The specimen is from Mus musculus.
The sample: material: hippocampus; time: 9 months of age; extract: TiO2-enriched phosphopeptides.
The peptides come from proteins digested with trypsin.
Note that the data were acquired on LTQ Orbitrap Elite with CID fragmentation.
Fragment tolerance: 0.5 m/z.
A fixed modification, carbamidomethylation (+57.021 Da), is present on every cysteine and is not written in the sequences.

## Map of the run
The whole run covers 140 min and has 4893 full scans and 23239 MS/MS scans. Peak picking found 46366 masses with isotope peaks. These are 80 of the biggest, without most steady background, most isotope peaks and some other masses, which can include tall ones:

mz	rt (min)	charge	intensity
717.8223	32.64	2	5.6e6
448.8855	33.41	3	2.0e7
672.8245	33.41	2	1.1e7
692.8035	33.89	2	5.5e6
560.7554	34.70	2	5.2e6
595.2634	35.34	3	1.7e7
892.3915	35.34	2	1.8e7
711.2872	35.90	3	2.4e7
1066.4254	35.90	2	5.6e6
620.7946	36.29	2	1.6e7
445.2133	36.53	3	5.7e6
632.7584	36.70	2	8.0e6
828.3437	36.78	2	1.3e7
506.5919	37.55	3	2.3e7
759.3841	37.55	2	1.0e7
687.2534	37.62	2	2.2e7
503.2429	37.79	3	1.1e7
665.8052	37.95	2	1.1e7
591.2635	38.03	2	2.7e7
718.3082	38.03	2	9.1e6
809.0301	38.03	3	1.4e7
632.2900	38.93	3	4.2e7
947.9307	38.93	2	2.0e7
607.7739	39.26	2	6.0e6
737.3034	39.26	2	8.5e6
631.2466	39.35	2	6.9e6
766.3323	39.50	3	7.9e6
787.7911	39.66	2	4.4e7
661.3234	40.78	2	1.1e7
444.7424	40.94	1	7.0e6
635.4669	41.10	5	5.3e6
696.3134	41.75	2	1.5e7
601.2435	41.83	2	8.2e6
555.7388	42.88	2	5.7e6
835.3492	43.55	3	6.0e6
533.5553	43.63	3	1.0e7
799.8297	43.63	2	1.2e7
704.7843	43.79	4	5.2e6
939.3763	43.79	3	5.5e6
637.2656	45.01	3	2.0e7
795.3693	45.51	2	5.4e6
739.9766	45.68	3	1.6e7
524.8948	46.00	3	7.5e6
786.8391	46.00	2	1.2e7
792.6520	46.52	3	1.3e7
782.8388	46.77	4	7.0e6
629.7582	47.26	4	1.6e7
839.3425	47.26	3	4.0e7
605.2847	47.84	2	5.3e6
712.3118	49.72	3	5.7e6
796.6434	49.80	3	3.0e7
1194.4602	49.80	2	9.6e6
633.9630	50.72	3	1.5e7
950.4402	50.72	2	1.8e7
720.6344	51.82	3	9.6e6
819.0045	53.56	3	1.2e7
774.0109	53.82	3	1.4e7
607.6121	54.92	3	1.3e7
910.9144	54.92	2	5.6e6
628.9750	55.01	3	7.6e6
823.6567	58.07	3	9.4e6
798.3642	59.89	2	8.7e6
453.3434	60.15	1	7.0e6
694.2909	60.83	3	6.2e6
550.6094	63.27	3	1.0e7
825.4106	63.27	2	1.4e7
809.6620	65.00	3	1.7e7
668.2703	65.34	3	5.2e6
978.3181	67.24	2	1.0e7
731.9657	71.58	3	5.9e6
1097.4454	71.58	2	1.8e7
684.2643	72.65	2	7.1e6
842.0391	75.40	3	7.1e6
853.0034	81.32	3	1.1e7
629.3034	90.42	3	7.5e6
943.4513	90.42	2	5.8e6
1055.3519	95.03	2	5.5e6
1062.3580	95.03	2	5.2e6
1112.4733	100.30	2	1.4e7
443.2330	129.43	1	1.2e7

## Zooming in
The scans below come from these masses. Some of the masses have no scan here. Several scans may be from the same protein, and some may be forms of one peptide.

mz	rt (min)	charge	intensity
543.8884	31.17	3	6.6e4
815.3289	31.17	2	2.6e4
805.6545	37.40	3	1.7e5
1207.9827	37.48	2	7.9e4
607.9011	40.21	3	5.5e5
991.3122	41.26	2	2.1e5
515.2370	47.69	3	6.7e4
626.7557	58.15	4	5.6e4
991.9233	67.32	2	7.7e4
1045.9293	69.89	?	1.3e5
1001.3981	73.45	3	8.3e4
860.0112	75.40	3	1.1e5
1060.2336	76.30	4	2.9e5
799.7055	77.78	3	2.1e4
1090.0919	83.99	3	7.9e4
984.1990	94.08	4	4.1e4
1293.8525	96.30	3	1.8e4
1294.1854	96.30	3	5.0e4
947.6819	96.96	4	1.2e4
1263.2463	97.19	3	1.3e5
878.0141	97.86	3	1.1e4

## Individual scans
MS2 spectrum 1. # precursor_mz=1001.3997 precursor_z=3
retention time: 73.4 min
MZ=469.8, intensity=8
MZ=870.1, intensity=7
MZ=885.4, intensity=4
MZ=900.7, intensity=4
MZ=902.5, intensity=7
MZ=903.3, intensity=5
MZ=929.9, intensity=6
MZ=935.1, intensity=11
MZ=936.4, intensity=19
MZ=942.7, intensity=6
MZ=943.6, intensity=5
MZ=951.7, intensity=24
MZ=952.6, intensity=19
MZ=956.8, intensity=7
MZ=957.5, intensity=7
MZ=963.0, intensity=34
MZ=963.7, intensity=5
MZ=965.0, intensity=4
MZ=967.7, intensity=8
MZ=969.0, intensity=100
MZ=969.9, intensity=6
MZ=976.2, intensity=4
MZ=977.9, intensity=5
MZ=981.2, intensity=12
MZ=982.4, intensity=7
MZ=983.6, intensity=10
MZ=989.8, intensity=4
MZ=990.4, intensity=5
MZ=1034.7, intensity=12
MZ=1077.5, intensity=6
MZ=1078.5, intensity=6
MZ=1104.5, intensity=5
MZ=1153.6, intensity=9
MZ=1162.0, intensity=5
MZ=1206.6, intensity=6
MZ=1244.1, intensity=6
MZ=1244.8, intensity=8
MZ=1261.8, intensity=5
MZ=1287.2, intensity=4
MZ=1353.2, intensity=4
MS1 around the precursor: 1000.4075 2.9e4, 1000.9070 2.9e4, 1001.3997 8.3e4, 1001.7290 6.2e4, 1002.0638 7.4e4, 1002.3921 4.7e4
Ion assignments: 469.8 [y(7)²⁺], 870.1 [y(15)²⁺], 1034.7 [y(18)²⁺], 1153.6 [y(20)²⁺], 1261.8 [y(22)²⁺], 1104.5 [y(20)-H3PO4²⁺], 1162.0 [y(21)-H3PO4²⁺], 1353.2 [y(24)-H3PO4²⁺], 969.0 [precursor-H3PO4³⁺]
Best candidate: AQNS[Phospho]TDS[Phospho]AAEEEEEAEAAAFPEAYRR - 75%; AQNST[Phospho]DS[Phospho]AAEEEEEAEAAAFPEAYRR - 10%
Source protein: Brain-enriched guanylate kinase-associated protein (Begain, Q68EF6)

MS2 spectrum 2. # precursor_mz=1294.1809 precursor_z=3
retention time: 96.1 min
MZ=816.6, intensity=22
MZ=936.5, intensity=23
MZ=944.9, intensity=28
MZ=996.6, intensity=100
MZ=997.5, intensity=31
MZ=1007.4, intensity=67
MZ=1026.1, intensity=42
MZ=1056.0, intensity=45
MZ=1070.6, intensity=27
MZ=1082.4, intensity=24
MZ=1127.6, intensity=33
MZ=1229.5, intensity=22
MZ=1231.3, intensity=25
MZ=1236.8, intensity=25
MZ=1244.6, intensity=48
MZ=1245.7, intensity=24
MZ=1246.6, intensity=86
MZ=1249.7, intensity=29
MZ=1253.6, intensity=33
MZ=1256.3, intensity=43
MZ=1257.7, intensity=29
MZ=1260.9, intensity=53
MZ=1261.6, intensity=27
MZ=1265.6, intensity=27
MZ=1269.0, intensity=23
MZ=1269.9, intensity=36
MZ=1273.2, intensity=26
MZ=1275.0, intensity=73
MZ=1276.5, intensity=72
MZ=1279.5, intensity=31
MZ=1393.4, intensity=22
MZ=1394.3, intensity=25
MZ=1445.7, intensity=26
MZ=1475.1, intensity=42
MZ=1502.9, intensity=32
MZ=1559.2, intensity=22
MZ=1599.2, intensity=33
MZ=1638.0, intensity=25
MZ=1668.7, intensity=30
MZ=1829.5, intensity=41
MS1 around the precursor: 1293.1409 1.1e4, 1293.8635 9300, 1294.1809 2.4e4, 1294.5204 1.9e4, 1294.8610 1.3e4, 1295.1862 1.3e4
Ion assignments: 996.6 [y(9)], 1127.6 [y(10)], 1026.1 [y(17)²⁺], 1082.4 [y(18)²⁺], 1445.7 [y(24)²⁺], 1502.9 [y(25)²⁺], 1559.2 [y(26)²⁺], 1829.5 [b(16)], 1393.4 [b(24)-H3PO4²⁺], 1260.9 [precursor-H3PO4³⁺], 997.5 [y(9) M+1]
Best candidate: DNPAFSMLNDS[Phospho]DDDVIYGS[Phospho]DYEEMPLQNGQAIR isolated at M+1 - 30%; DNPAFS[Phospho]MLNDSDDDVIYGS[Phospho]DYEEMPLQNGQAIR isolated at M+1 - 20%; DNPAFSMLNDS[Phospho]DDDVIY[Phospho]GSDYEEMPLQNGQAIR isolated at M+1 - 10%; DNPAFSMLNDS[Phospho]DDDVIYGSDY[Phospho]EEMPLQNGQAIR isolated at M+1 - 10%; something unlisted - 30%
Source protein: Transmembrane protein 181A (Tmem181a, A0A338P7C9), if the peptide is right

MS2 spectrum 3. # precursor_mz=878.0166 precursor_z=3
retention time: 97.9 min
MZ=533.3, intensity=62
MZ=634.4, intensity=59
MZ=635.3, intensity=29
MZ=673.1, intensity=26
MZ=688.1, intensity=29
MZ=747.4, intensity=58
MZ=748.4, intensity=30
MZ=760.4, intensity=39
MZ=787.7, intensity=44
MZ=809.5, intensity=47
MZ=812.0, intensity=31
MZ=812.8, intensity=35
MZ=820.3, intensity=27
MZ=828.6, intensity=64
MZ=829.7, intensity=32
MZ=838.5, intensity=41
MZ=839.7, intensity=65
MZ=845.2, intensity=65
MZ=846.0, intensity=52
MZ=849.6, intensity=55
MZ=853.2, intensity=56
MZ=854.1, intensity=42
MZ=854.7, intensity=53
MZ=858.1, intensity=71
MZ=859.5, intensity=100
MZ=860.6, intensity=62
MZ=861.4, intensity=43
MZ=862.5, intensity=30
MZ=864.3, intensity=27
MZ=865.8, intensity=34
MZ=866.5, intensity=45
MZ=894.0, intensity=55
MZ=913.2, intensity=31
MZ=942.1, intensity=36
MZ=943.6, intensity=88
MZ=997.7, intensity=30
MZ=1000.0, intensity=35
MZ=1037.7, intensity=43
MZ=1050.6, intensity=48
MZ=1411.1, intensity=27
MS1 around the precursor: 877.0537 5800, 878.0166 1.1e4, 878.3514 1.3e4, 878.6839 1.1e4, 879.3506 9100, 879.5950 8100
Ion assignments: 533.3 [y(5)], 634.4 [y(6)], 747.4 [y(7)], 858.1 [b(14)²⁺], 894.0 [b(15)²⁺], 943.6 [b(16)²⁺], 1000.0 [b(17)²⁺], 1050.6 [b(18)²⁺], 809.5 [b(14)-H3PO4²⁺], 635.3 [y(6) M+1], 748.4 [y(7) M+1]
Best candidate: YVEDTDGS[Phospho]S[Phospho]PEDLM[Oxidation]AVLTGAEEK - 20%; YVEDT[Phospho]DGSS[Phospho]PEDLM[Oxidation]AVLTGAEEK - 20%; Y[Phospho]VEDTDGSS[Phospho]PEDLM[Oxidation]AVLTGAEEK - 10%; something unlisted - 50%
Source protein: Reticulon-3 (Rtn3, Q9ES97), if the peptide is right

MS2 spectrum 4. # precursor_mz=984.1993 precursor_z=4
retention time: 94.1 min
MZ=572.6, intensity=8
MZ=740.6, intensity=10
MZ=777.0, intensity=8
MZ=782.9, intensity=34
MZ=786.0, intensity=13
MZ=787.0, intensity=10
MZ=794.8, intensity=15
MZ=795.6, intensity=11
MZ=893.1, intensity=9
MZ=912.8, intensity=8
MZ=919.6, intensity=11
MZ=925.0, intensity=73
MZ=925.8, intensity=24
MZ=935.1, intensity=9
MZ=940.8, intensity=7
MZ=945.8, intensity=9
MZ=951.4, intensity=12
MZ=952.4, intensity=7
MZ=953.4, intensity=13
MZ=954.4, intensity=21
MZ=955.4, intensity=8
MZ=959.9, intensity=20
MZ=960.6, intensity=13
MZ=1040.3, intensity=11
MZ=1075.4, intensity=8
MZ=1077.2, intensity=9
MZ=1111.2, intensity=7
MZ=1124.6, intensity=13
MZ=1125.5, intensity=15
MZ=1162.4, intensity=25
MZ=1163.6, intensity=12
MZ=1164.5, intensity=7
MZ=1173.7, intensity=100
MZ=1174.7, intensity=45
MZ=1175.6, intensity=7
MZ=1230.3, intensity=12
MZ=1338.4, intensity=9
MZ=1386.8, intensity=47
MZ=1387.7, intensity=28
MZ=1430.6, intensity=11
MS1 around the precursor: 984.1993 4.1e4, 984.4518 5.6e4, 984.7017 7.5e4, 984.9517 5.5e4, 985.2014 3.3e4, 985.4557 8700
Ion assignments: 960.6 [y(8)], 1040.3 [y(17)²⁺], 1125.5 [y(19)²⁺], 1173.7 [y(20)²⁺], 782.9 [y(20)³⁺], 1230.3 [y(21)²⁺], 1338.4 [y(23)²⁺], 1386.8 [y(24)²⁺], 925.0 [y(24)³⁺], 1430.6 [y(25)²⁺], 1162.4 [b(10)], 794.8 [b(14)²⁺], 893.1 [b(16)²⁺], 1124.6 [y(20)-H3PO4²⁺], 919.6 [b(17)-H2O²⁺], 1077.2 [b(20)-H2O²⁺], 1075.4 [b(9) or y(18)²⁺], 959.9 [precursor-H3PO4⁴⁺], 1163.6 [b(10) M+1]
Best candidate: AEHICTYSLSPSELPVASVEKDS[Phospho]PES[Phospho]PFEVIIDK - 50%; AEHICTYSLSPSELPVAS[Phospho]VEKDSPES[Phospho]PFEVIIDK - 20%; AEHICTYSLSPSELPVAS[Phospho]VEKDS[Phospho]PESPFEVIIDK - 15%
Source protein: Reticulon-3 (Rtn3, Q9ES97)

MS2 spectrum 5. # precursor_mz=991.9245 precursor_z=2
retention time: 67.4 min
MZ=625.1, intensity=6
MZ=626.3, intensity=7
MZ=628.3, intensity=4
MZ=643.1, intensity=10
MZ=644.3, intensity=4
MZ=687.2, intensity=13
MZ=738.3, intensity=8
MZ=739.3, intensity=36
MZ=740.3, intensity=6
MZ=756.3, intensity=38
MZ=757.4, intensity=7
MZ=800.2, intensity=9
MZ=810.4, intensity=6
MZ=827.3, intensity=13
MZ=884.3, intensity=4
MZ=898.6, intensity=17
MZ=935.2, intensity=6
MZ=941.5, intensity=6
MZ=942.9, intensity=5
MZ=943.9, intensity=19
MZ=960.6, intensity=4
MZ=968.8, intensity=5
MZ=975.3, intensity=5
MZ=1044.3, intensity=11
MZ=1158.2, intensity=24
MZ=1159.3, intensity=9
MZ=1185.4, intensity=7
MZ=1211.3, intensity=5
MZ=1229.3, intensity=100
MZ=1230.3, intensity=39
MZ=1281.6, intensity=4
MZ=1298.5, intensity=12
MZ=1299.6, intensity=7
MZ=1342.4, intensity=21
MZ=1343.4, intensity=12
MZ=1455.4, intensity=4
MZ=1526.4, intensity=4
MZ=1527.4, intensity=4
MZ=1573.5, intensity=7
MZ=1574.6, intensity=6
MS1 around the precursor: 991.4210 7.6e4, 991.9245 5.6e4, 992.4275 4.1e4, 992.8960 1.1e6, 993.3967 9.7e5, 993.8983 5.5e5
Ion assignments: 1298.5 [y(11)], 827.3 [y(14)²⁺], 810.4 [y(7)-H2O], 1281.6 [y(11)-NH3], 1299.6 [y(11) M+1]
Best candidate: [Gln->pyro-Glu]-QMSEPEEELVTSTT[Phospho]PNK - 40%; [Gln->pyro-Glu]-QMSEPEEELVTST[Phospho]TPNK - 10%; TMPLLSQHS[Phospho]RGGCSSER - 10%; [Gln->pyro-Glu]-QMSEPEEELVTS[Phospho]TTPNK - 10%; something unlisted - 30%
Source protein: Sperm equatorial segment protein 1 (Spesp1, Q9D5A0), if the peptide is right

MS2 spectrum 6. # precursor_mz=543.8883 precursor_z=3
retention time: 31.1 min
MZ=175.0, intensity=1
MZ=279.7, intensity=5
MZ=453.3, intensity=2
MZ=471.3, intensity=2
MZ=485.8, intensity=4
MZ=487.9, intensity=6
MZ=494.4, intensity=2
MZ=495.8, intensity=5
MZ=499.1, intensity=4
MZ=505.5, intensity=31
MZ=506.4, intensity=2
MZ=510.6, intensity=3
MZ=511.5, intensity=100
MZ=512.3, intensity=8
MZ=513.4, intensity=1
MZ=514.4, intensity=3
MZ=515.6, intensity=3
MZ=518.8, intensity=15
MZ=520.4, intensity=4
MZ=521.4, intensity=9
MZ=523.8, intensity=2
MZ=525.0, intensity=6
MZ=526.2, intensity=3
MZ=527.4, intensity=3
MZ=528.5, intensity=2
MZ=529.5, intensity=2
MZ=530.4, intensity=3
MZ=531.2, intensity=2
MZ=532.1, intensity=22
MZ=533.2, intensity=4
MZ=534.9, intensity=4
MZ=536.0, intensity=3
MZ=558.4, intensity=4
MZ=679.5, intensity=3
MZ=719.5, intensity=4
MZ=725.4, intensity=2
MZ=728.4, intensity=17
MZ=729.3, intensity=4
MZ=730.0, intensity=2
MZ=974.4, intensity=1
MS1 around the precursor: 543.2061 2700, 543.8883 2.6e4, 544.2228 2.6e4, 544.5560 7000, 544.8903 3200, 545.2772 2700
Ion assignments: 558.4 [y(5)], 279.7 [y(5)²⁺], 725.4 [y(6)], 471.3 [y(8)²⁺], 974.4 [b(10)-H3PO4], 487.9 [b(10)-H3PO4²⁺], 728.4 [b(14)²⁺ or y(13)²⁺], 511.5 [precursor-H3PO4³⁺]
Best candidate: SSGGREDSES[Phospho]PGTQR - 95%
Source protein: Jupiter microtubule associated homolog 1 (Jpt1, P97825)

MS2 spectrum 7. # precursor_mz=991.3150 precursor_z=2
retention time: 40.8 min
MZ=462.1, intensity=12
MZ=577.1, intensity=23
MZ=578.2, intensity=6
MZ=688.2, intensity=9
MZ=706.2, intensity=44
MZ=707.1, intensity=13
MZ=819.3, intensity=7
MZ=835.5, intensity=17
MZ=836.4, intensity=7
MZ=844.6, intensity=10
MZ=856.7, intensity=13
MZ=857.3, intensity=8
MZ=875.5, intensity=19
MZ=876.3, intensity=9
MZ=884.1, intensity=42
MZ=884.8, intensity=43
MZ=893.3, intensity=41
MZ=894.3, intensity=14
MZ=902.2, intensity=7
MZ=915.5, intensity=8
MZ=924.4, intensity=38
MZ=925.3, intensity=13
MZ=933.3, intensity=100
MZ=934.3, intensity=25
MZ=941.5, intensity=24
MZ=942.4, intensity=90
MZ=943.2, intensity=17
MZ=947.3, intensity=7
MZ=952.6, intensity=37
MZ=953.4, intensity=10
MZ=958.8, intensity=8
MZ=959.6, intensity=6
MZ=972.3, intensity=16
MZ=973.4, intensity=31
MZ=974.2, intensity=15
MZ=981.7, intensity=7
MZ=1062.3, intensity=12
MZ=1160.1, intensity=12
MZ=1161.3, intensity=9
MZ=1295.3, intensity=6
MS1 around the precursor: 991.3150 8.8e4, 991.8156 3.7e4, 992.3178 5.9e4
Ion assignments: 462.1 [y(4)], 577.1 [y(5)], 706.2 [y(6)], 819.3 [y(7)], 1062.3 [b(8)], 688.2 [y(6)-H2O], 902.2 [y(8)-H2O], 942.4 [precursor-H3PO4²⁺], 578.2 [y(5) M+1], 707.1 [y(6) M+1]
Best candidate: ES[Phospho]S[Phospho]DS[Phospho]TNTTIEDEDAK - 15%; ES[Phospho]SDS[Phospho]T[Phospho]NTTIEDEDAK - 10%; ES[Phospho]S[Phospho]DST[Phospho]NTTIEDEDAK - 10%; ESS[Phospho]DS[Phospho]T[Phospho]NTTIEDEDAK - 10%; something unlisted - 55%
Source protein: Calcium/calmodulin-dependent protein kinase type II subunit beta (Camk2b, P28652), if the peptide is right

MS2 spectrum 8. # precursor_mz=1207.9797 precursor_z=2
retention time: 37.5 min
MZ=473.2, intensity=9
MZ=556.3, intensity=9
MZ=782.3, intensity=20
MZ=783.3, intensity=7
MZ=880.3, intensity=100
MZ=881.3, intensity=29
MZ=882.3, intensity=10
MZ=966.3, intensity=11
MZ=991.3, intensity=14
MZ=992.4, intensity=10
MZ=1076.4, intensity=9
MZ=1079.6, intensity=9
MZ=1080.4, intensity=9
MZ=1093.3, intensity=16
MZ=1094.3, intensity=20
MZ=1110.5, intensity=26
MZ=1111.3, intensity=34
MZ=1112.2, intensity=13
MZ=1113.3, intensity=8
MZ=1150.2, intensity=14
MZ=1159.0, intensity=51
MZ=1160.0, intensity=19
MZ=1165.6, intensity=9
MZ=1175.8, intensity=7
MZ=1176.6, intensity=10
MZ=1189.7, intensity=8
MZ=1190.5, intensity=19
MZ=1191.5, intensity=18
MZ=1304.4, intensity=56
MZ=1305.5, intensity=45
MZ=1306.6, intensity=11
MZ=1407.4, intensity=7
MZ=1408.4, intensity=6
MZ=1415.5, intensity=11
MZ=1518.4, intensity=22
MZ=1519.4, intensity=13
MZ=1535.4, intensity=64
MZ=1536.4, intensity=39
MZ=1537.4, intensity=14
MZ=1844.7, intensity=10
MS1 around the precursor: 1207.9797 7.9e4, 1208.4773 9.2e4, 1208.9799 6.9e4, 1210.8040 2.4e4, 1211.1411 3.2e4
Ion assignments: 473.2 [y(4)], 880.3 [y(7)], 1079.6 [y(9)], 1304.4 [y(11)], 1111.3 [b(9)], 1407.4 [b(12)], 1535.4 [b(13)], 556.3 [y(5)-H3PO4], 782.3 [y(7)-H3PO4], 991.3 [y(8)-NH3], 1415.5 [y(12)-NH3], 966.3 [b(8)-NH3], 1093.3 [b(9)-H2O], 1094.3 [b(9)-NH3], 1518.4 [b(13)-NH3], 1844.7 [b(16)-H3PO4], 1190.5 [y(10)-NH3 or b(10)-H2O], 1159.0 [precursor-H3PO4²⁺], 881.3 [y(7) M+1], 992.4 [y(8)-NH3 M+1], 1112.2 [b(9) M+1], 1305.5 [y(11) M+1], 1408.4 [b(12) M+1], 1519.4 [b(13)-NH3 M+1], 1536.4 [b(13) M+1]
Best candidate: SEM[Oxidation]CENSEQPQAQPET[Phospho]PTQK - 85%; something unlisted - 15%
Source protein: Reticulon-3 (Rtn3, Q9ES97)

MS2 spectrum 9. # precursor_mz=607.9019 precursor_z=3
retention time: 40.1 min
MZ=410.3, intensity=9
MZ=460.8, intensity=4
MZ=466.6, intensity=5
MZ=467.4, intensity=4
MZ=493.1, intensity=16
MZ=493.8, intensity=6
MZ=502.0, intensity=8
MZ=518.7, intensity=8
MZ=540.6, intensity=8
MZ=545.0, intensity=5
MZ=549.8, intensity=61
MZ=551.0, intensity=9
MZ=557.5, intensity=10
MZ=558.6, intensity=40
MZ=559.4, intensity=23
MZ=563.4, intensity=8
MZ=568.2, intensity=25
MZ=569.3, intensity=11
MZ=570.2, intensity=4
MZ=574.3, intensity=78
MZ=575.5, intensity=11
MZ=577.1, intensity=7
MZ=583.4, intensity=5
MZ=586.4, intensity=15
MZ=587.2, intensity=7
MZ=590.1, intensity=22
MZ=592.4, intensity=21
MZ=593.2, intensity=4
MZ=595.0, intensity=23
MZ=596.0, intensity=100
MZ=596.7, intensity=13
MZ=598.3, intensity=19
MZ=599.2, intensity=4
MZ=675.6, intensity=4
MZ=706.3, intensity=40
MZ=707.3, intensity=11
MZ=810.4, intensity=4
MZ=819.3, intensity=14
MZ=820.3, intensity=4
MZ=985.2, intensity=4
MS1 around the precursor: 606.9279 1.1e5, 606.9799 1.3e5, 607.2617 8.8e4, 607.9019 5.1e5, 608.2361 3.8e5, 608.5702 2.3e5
Ion assignments: 577.1 [y(5)], 706.3 [y(6)], 819.3 [y(7)], 410.3 [y(7)²⁺], 460.8 [y(8)²⁺], 558.6 [b(10)²⁺], 985.2 [b(9)-H2O], 493.1 [b(9)-H2O²⁺], 549.8 [b(10)-H2O²⁺], 574.3 [b(11)-H3PO4²⁺], 568.2 [y(10)²⁺ or b(5)-H2O], 707.3 [y(6) M+1], 820.3 [y(7) M+1]
Best candidate: ESS[Phospho]DSTNTTIEDEDAK - 35%; ES[Phospho]SDSTNTTIEDEDAK - 30%; ESSDS[Phospho]TNTTIEDEDAK - 20%; something unlisted - 15%
Source protein: Calcium/calmodulin-dependent protein kinase type II subunit beta (Camk2b, P28652)

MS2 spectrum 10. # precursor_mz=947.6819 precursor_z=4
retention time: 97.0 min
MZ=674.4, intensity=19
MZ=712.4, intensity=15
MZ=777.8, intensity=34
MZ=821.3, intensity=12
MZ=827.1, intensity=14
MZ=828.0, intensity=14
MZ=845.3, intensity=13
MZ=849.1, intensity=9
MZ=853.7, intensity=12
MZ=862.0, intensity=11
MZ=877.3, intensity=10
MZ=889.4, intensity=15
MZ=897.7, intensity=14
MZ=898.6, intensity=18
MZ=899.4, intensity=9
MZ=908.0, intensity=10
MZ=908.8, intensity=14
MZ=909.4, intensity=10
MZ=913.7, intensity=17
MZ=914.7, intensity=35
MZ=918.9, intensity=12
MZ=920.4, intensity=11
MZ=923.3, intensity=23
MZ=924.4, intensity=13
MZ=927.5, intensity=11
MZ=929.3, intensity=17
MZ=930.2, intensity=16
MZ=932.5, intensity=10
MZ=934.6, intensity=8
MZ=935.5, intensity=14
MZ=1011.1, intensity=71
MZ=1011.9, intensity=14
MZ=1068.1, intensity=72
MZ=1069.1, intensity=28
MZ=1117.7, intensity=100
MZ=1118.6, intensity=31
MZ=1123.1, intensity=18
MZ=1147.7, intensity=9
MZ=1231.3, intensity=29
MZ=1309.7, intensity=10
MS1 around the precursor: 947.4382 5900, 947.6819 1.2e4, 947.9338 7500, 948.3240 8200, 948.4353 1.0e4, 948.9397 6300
Ion assignments: 889.4 [y(16)²⁺], 1011.1 [y(18)²⁺], 1068.1 [y(19)²⁺], 1117.7 [y(20)²⁺], 1231.3 [y(22)²⁺], 821.3 [y(22)³⁺], 845.3 [b(7)], 932.5 [b(8)], 923.3 [precursor-H3PO4⁴⁺]
Best candidate: ELEQMDVSS[Phospho]EVNIVNPFALEPTTLDNEDSDTKK - 55%; ELEQMDVS[Phospho]SEVNIVNPFALEPTTLDNEDSDTKK - 30%
Source protein: Excitatory amino acid transporter 3 (Slc1a1, P51906)

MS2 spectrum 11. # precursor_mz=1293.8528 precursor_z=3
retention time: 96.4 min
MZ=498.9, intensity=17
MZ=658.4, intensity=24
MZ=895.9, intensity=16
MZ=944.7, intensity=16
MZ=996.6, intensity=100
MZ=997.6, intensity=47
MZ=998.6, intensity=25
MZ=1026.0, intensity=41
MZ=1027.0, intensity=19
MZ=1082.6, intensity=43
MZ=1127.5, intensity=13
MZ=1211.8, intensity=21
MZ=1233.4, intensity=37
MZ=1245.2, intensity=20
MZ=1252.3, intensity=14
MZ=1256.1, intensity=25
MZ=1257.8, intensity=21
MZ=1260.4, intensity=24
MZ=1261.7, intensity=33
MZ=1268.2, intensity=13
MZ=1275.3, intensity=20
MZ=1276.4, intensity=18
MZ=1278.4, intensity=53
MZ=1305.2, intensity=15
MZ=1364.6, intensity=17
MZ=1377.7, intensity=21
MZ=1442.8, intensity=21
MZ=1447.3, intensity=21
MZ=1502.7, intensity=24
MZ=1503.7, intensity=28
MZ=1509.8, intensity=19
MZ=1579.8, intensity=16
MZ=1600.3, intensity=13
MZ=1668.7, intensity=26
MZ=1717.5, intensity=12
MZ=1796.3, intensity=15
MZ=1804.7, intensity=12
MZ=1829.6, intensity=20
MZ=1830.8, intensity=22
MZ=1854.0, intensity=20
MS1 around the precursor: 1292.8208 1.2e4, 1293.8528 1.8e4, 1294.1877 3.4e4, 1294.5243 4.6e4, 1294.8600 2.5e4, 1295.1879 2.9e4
Ion assignments: 658.4 [y(6)], 996.6 [y(9)], 498.9 [y(9)²⁺], 1127.5 [y(10)], 1830.8 [y(15)], 944.7 [y(16)²⁺], 1026.0 [y(17)²⁺], 1082.6 [y(18)²⁺], 1829.6 [b(16)], 1442.8 [b(24)²⁺], 895.9 [y(16)-H3PO4²⁺], 1804.7 [b(32)-H3PO4²⁺], 997.6 [y(9) M+1]
Best candidate: DNPAFS[Phospho]MLNDSDDDVIYGS[Phospho]DYEEMPLQNGQAIR - 35%; DNPAFS[Phospho]MLNDSDDDVIYGSDY[Phospho]EEMPLQNGQAIR - 20%; DNPAFSMLNDS[Phospho]DDDVIYGS[Phospho]DYEEMPLQNGQAIR - 15%; DNPAFSMLNDS[Phospho]DDDVIYGSDY[Phospho]EEMPLQNGQAIR - 10%; something unlisted - 20%
Source protein: Transmembrane protein 181A (Tmem181a, A0A338P7C9), if the peptide is right

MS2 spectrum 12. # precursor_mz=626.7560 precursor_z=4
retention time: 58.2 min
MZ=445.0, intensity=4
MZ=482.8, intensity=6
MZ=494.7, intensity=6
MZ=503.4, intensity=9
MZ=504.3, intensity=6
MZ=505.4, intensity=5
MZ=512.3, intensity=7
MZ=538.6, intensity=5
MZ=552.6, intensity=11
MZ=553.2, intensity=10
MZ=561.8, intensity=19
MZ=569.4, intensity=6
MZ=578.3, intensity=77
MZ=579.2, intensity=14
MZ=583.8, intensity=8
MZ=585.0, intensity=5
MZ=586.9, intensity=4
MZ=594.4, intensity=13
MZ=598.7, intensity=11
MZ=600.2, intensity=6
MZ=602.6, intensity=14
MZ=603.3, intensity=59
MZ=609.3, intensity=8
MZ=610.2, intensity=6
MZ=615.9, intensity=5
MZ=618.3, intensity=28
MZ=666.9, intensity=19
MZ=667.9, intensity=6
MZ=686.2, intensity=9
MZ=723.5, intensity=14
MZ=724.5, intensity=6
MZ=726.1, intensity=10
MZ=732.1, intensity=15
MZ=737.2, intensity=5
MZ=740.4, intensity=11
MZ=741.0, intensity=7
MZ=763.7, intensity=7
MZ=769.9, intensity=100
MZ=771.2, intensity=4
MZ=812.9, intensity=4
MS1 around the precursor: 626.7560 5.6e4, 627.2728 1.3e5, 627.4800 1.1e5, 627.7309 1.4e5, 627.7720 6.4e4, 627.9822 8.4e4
Ion assignments: 512.3 [y(4)], 666.9 [y(10)²⁺], 723.5 [y(11)²⁺], 686.2 [y(16)³⁺], 609.3 [b(5)], 602.6 [precursor-H3PO4⁴⁺]
Best candidate: GDIYCS[Phospho]DPALYCPDEREHAR - 85%; GDIY[Phospho]CSDPALYCPDEREHAR - 10%
Source protein: Brain-enriched guanylate kinase-associated protein (Begain, Q68EF6)

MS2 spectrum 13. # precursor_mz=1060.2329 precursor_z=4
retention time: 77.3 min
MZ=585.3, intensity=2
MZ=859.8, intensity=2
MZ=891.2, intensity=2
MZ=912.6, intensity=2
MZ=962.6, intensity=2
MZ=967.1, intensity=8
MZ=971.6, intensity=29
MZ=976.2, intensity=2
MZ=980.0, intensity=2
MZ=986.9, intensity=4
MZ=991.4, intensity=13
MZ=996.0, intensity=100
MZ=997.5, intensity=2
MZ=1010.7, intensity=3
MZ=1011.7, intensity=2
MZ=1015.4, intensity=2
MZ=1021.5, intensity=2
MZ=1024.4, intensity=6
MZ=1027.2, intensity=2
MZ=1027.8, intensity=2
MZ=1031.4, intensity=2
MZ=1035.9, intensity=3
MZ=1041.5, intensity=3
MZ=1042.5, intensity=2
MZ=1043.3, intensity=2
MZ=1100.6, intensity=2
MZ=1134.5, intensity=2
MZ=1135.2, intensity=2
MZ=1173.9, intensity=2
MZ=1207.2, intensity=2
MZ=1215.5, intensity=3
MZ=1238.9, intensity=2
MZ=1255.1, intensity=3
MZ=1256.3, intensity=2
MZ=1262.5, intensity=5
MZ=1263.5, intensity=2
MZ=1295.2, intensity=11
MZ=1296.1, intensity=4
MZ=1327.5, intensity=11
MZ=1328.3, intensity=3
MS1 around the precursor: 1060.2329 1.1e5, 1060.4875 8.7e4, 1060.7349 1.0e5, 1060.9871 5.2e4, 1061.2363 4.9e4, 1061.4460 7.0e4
Ion assignments: 1021.5 [y(9)], 1015.4 [y(17)²⁺], 1100.6 [y(19)²⁺], 1295.2 [y(35)³⁺], 1327.5 [y(36)³⁺]
Best candidate: GSLPPAALEPQTTVIHNPVDGIKES[Phospho]S[Phospho]DSTNTTIEDEDAK isolated at M+1 - 10%; GSLPPAALEPQTTVIHNPVDGIKES[Phospho]SDS[Phospho]TNTTIEDEDAK isolated at M+1 - 10%; GSLPPAALEPQTTVIHNPVDGIKESS[Phospho]DS[Phospho]TNTTIEDEDAK isolated at M+1 - 10%; something unlisted - 70%
Source protein: Calcium/calmodulin-dependent protein kinase type II subunit beta (Camk2b, P28652), if the peptide is right

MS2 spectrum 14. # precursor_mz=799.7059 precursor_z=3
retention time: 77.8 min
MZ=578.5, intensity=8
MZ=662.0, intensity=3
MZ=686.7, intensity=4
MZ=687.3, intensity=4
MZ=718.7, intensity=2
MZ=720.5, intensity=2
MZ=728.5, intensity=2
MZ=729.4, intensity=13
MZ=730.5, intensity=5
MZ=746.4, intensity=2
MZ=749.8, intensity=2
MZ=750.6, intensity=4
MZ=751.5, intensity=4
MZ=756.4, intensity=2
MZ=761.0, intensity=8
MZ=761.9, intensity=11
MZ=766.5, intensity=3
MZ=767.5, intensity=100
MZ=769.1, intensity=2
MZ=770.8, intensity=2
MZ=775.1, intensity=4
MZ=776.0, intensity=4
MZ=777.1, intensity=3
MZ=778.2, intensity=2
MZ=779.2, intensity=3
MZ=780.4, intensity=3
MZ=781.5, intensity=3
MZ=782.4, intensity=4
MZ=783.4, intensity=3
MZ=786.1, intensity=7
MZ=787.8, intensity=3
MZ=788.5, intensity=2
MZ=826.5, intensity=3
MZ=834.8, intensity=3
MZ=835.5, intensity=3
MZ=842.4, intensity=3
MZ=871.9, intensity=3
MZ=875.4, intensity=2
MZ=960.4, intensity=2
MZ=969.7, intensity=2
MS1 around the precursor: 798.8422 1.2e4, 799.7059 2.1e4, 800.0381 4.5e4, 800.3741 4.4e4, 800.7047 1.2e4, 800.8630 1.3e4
Ion assignments: 729.4 [y(7)], 842.4 [y(8)], 761.9 [y(14)²⁺], 875.4 [b(7)], 786.1 [b(14)-H3PO4²⁺], 767.5 [precursor-H3PO4³⁺], 730.5 [y(7) M+1]
Best candidate: AEHICTYSLS[Phospho]PSELPVASVEK - 75%; AEHICTYS[Phospho]LSPSELPVASVEK - 10%; something unlisted - 15%
Source protein: Reticulon-3 (Rtn3, Q9ES97)

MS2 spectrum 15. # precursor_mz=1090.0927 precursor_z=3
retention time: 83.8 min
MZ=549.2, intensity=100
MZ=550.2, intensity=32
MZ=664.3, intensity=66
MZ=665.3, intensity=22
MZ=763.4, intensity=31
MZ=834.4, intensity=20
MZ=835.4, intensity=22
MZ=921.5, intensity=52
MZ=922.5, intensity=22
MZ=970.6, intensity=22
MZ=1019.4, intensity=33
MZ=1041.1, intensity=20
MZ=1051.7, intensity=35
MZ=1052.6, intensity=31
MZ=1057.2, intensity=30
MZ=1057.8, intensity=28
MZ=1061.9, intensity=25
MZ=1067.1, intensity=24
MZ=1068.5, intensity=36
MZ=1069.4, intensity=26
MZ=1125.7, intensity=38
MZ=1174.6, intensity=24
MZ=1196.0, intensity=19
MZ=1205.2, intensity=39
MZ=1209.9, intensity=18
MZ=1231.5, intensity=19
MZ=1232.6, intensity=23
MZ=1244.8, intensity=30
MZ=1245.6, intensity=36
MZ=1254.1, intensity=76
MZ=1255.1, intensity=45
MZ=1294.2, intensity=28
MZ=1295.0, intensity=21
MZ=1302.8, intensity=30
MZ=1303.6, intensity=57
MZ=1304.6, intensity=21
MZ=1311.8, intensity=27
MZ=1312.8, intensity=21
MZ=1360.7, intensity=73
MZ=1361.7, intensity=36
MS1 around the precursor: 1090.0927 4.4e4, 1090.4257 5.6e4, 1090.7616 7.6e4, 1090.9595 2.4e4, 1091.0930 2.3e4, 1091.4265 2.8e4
Ion assignments: 549.2 [y(4)], 664.3 [y(5)], 763.4 [y(6)], 834.4 [y(7)], 921.5 [y(8)], 1068.5 [y(9)], 1231.5 [y(10)], 1019.4 [b(17)²⁺], 1174.6 [b(19)²⁺], 1302.8 [b(22)²⁺], 1360.7 [b(23)²⁺], 970.6 [b(17)-H3PO4²⁺], 1125.7 [b(19)-H3PO4²⁺], 1294.2 [b(22)-H2O²⁺], 1311.8 [b(23)-H3PO4²⁺], 1057.8 [precursor-H3PO4³⁺], 550.2 [y(4) M+1], 665.3 [y(5) M+1], 922.5 [y(8) M+1], 1069.4 [y(9) M+1]
Best candidate: S[Phospho]AVHYDEDS[Phospho]GSEEETLQYFSAVDPNYR - 15%; S[Phospho]AVHYDEDSGSEEET[Phospho]LQYFSAVDPNYR - 15%; S[Phospho]AVHYDEDSGS[Phospho]EEETLQYFSAVDPNYR - 15%; SAVHYDEDS[Phospho]GSEEET[Phospho]LQYFSAVDPNYR - 10%; something unlisted - 45%
Source protein: Autophagy-related protein 2 homolog B (Atg2b, Q80XK6), if the peptide is right

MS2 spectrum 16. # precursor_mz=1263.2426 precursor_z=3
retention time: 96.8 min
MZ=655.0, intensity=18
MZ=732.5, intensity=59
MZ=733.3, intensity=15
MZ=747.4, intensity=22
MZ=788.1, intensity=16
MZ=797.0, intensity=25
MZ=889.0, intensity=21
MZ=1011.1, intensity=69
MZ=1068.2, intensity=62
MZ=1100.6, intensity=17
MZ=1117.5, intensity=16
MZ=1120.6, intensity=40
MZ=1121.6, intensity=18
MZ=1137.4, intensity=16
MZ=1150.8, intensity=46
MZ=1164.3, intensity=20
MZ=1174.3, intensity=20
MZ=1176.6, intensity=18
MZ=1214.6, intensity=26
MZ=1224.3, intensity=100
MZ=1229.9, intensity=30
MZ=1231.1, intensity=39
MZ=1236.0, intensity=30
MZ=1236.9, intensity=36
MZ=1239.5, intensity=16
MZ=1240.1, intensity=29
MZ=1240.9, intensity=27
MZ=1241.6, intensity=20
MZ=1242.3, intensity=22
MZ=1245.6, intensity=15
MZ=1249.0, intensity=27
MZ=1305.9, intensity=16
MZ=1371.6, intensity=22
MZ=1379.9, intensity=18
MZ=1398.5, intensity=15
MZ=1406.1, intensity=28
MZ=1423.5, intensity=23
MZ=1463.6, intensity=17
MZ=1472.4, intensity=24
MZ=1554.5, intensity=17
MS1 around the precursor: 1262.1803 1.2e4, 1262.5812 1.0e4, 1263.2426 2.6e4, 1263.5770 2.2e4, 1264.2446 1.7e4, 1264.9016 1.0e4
Ion assignments: 1164.3 [y(10)], 1463.6 [y(13)], 732.5 [y(13)²⁺], 797.0 [y(14)²⁺], 889.0 [y(16)²⁺], 1011.1 [y(18)²⁺], 1068.2 [y(19)²⁺], 1117.5 [y(20)²⁺], 1174.3 [y(21)²⁺], 1472.4 [y(26)²⁺], 1554.5 [b(13)], 1379.9 [y(25)-H3PO4²⁺], 1423.5 [b(12)-H2O or y(26)-H3PO4²⁺]
Best candidate: ELEQMDVSS[Phospho]EVNIVNPFALEPTTLDNEDSDTKK - 55%; ELEQMDVS[Phospho]SEVNIVNPFALEPTTLDNEDSDTKK - 35%
Source protein: Excitatory amino acid transporter 3 (Slc1a1, P51906)

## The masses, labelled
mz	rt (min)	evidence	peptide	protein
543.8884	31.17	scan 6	SSGGREDSES[Phospho]PGTQR	Jpt1
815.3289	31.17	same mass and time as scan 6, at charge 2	SSGGREDSES[Phospho]PGTQR	Jpt1
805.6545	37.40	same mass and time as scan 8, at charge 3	SEM[Oxidation]CENSEQPQAQPET[Phospho]PTQK	Rtn3
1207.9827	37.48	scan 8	SEM[Oxidation]CENSEQPQAQPET[Phospho]PTQK	Rtn3
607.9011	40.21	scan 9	ESS[Phospho]DSTNTTIEDEDAK (site uncertain)	Camk2b
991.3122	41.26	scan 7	ES[Phospho]S[Phospho]DS[Phospho]TNTTIEDEDAK (only a guess)	Camk2b, if the peptide is right
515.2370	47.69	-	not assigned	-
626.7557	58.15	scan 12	GDIYCS[Phospho]DPALYCPDEREHAR (site uncertain)	Begain
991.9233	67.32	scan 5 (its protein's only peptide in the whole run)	[Gln->pyro-Glu]-QMSEPEEELVTSTT[Phospho]PNK (only a guess)	Spesp1, if the peptide is right (rests on one peptide)
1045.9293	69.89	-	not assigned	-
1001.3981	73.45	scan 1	AQNS[Phospho]TDS[Phospho]AAEEEEEAEAAAFPEAYRR (site uncertain)	Begain
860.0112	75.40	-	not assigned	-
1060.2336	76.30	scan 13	GSLPPAALEPQTTVIHNPVDGIKES[Phospho]S[Phospho]DSTNTTIEDEDAK isolated at M+1 (only a guess)	Camk2b, if the peptide is right
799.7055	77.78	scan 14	AEHICTYSLS[Phospho]PSELPVASVEK (site uncertain)	Rtn3
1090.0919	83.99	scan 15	S[Phospho]AVHYDEDS[Phospho]GSEEETLQYFSAVDPNYR (only a guess)	Atg2b, if the peptide is right
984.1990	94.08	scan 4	AEHICTYSLSPSELPVASVEKDS[Phospho]PES[Phospho]PFEVIIDK (site uncertain)	Rtn3
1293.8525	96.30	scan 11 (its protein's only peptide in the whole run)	DNPAFS[Phospho]MLNDSDDDVIYGS[Phospho]DYEEMPLQNGQAIR (only a guess)	Tmem181a, if the peptide is right (rests on one peptide)
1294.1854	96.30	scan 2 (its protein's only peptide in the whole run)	DNPAFSMLNDS[Phospho]DDDVIYGS[Phospho]DYEEMPLQNGQAIR isolated at M+1 (only a guess)	Tmem181a, if the peptide is right (rests on one peptide)
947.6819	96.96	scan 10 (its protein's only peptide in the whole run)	ELEQMDVSS[Phospho]EVNIVNPFALEPTTLDNEDSDTKK (site uncertain)	Slc1a1 (rests on one peptide)
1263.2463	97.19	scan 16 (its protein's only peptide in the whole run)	ELEQMDVSS[Phospho]EVNIVNPFALEPTTLDNEDSDTKK (site uncertain)	Slc1a1 (rests on one peptide)
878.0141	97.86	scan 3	YVEDTDGS[Phospho]S[Phospho]PEDLM[Oxidation]AVLTGAEEK (only a guess)	Rtn3, if the peptide is right

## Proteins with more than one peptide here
- Scans 1 and 12: 2 peptides of Brain-enriched guanylate kinase-associated protein (Begain, Q68EF6). These scans cover residues 224-243 and 259-284 of its 600 residues.
- Scans 4, 8 and 14: 3 peptides of Reticulon-3 (Rtn3, Q9ES97). These scans cover residues 208-241 and 509-528 of its 964 residues. Scan 3 may belong here too.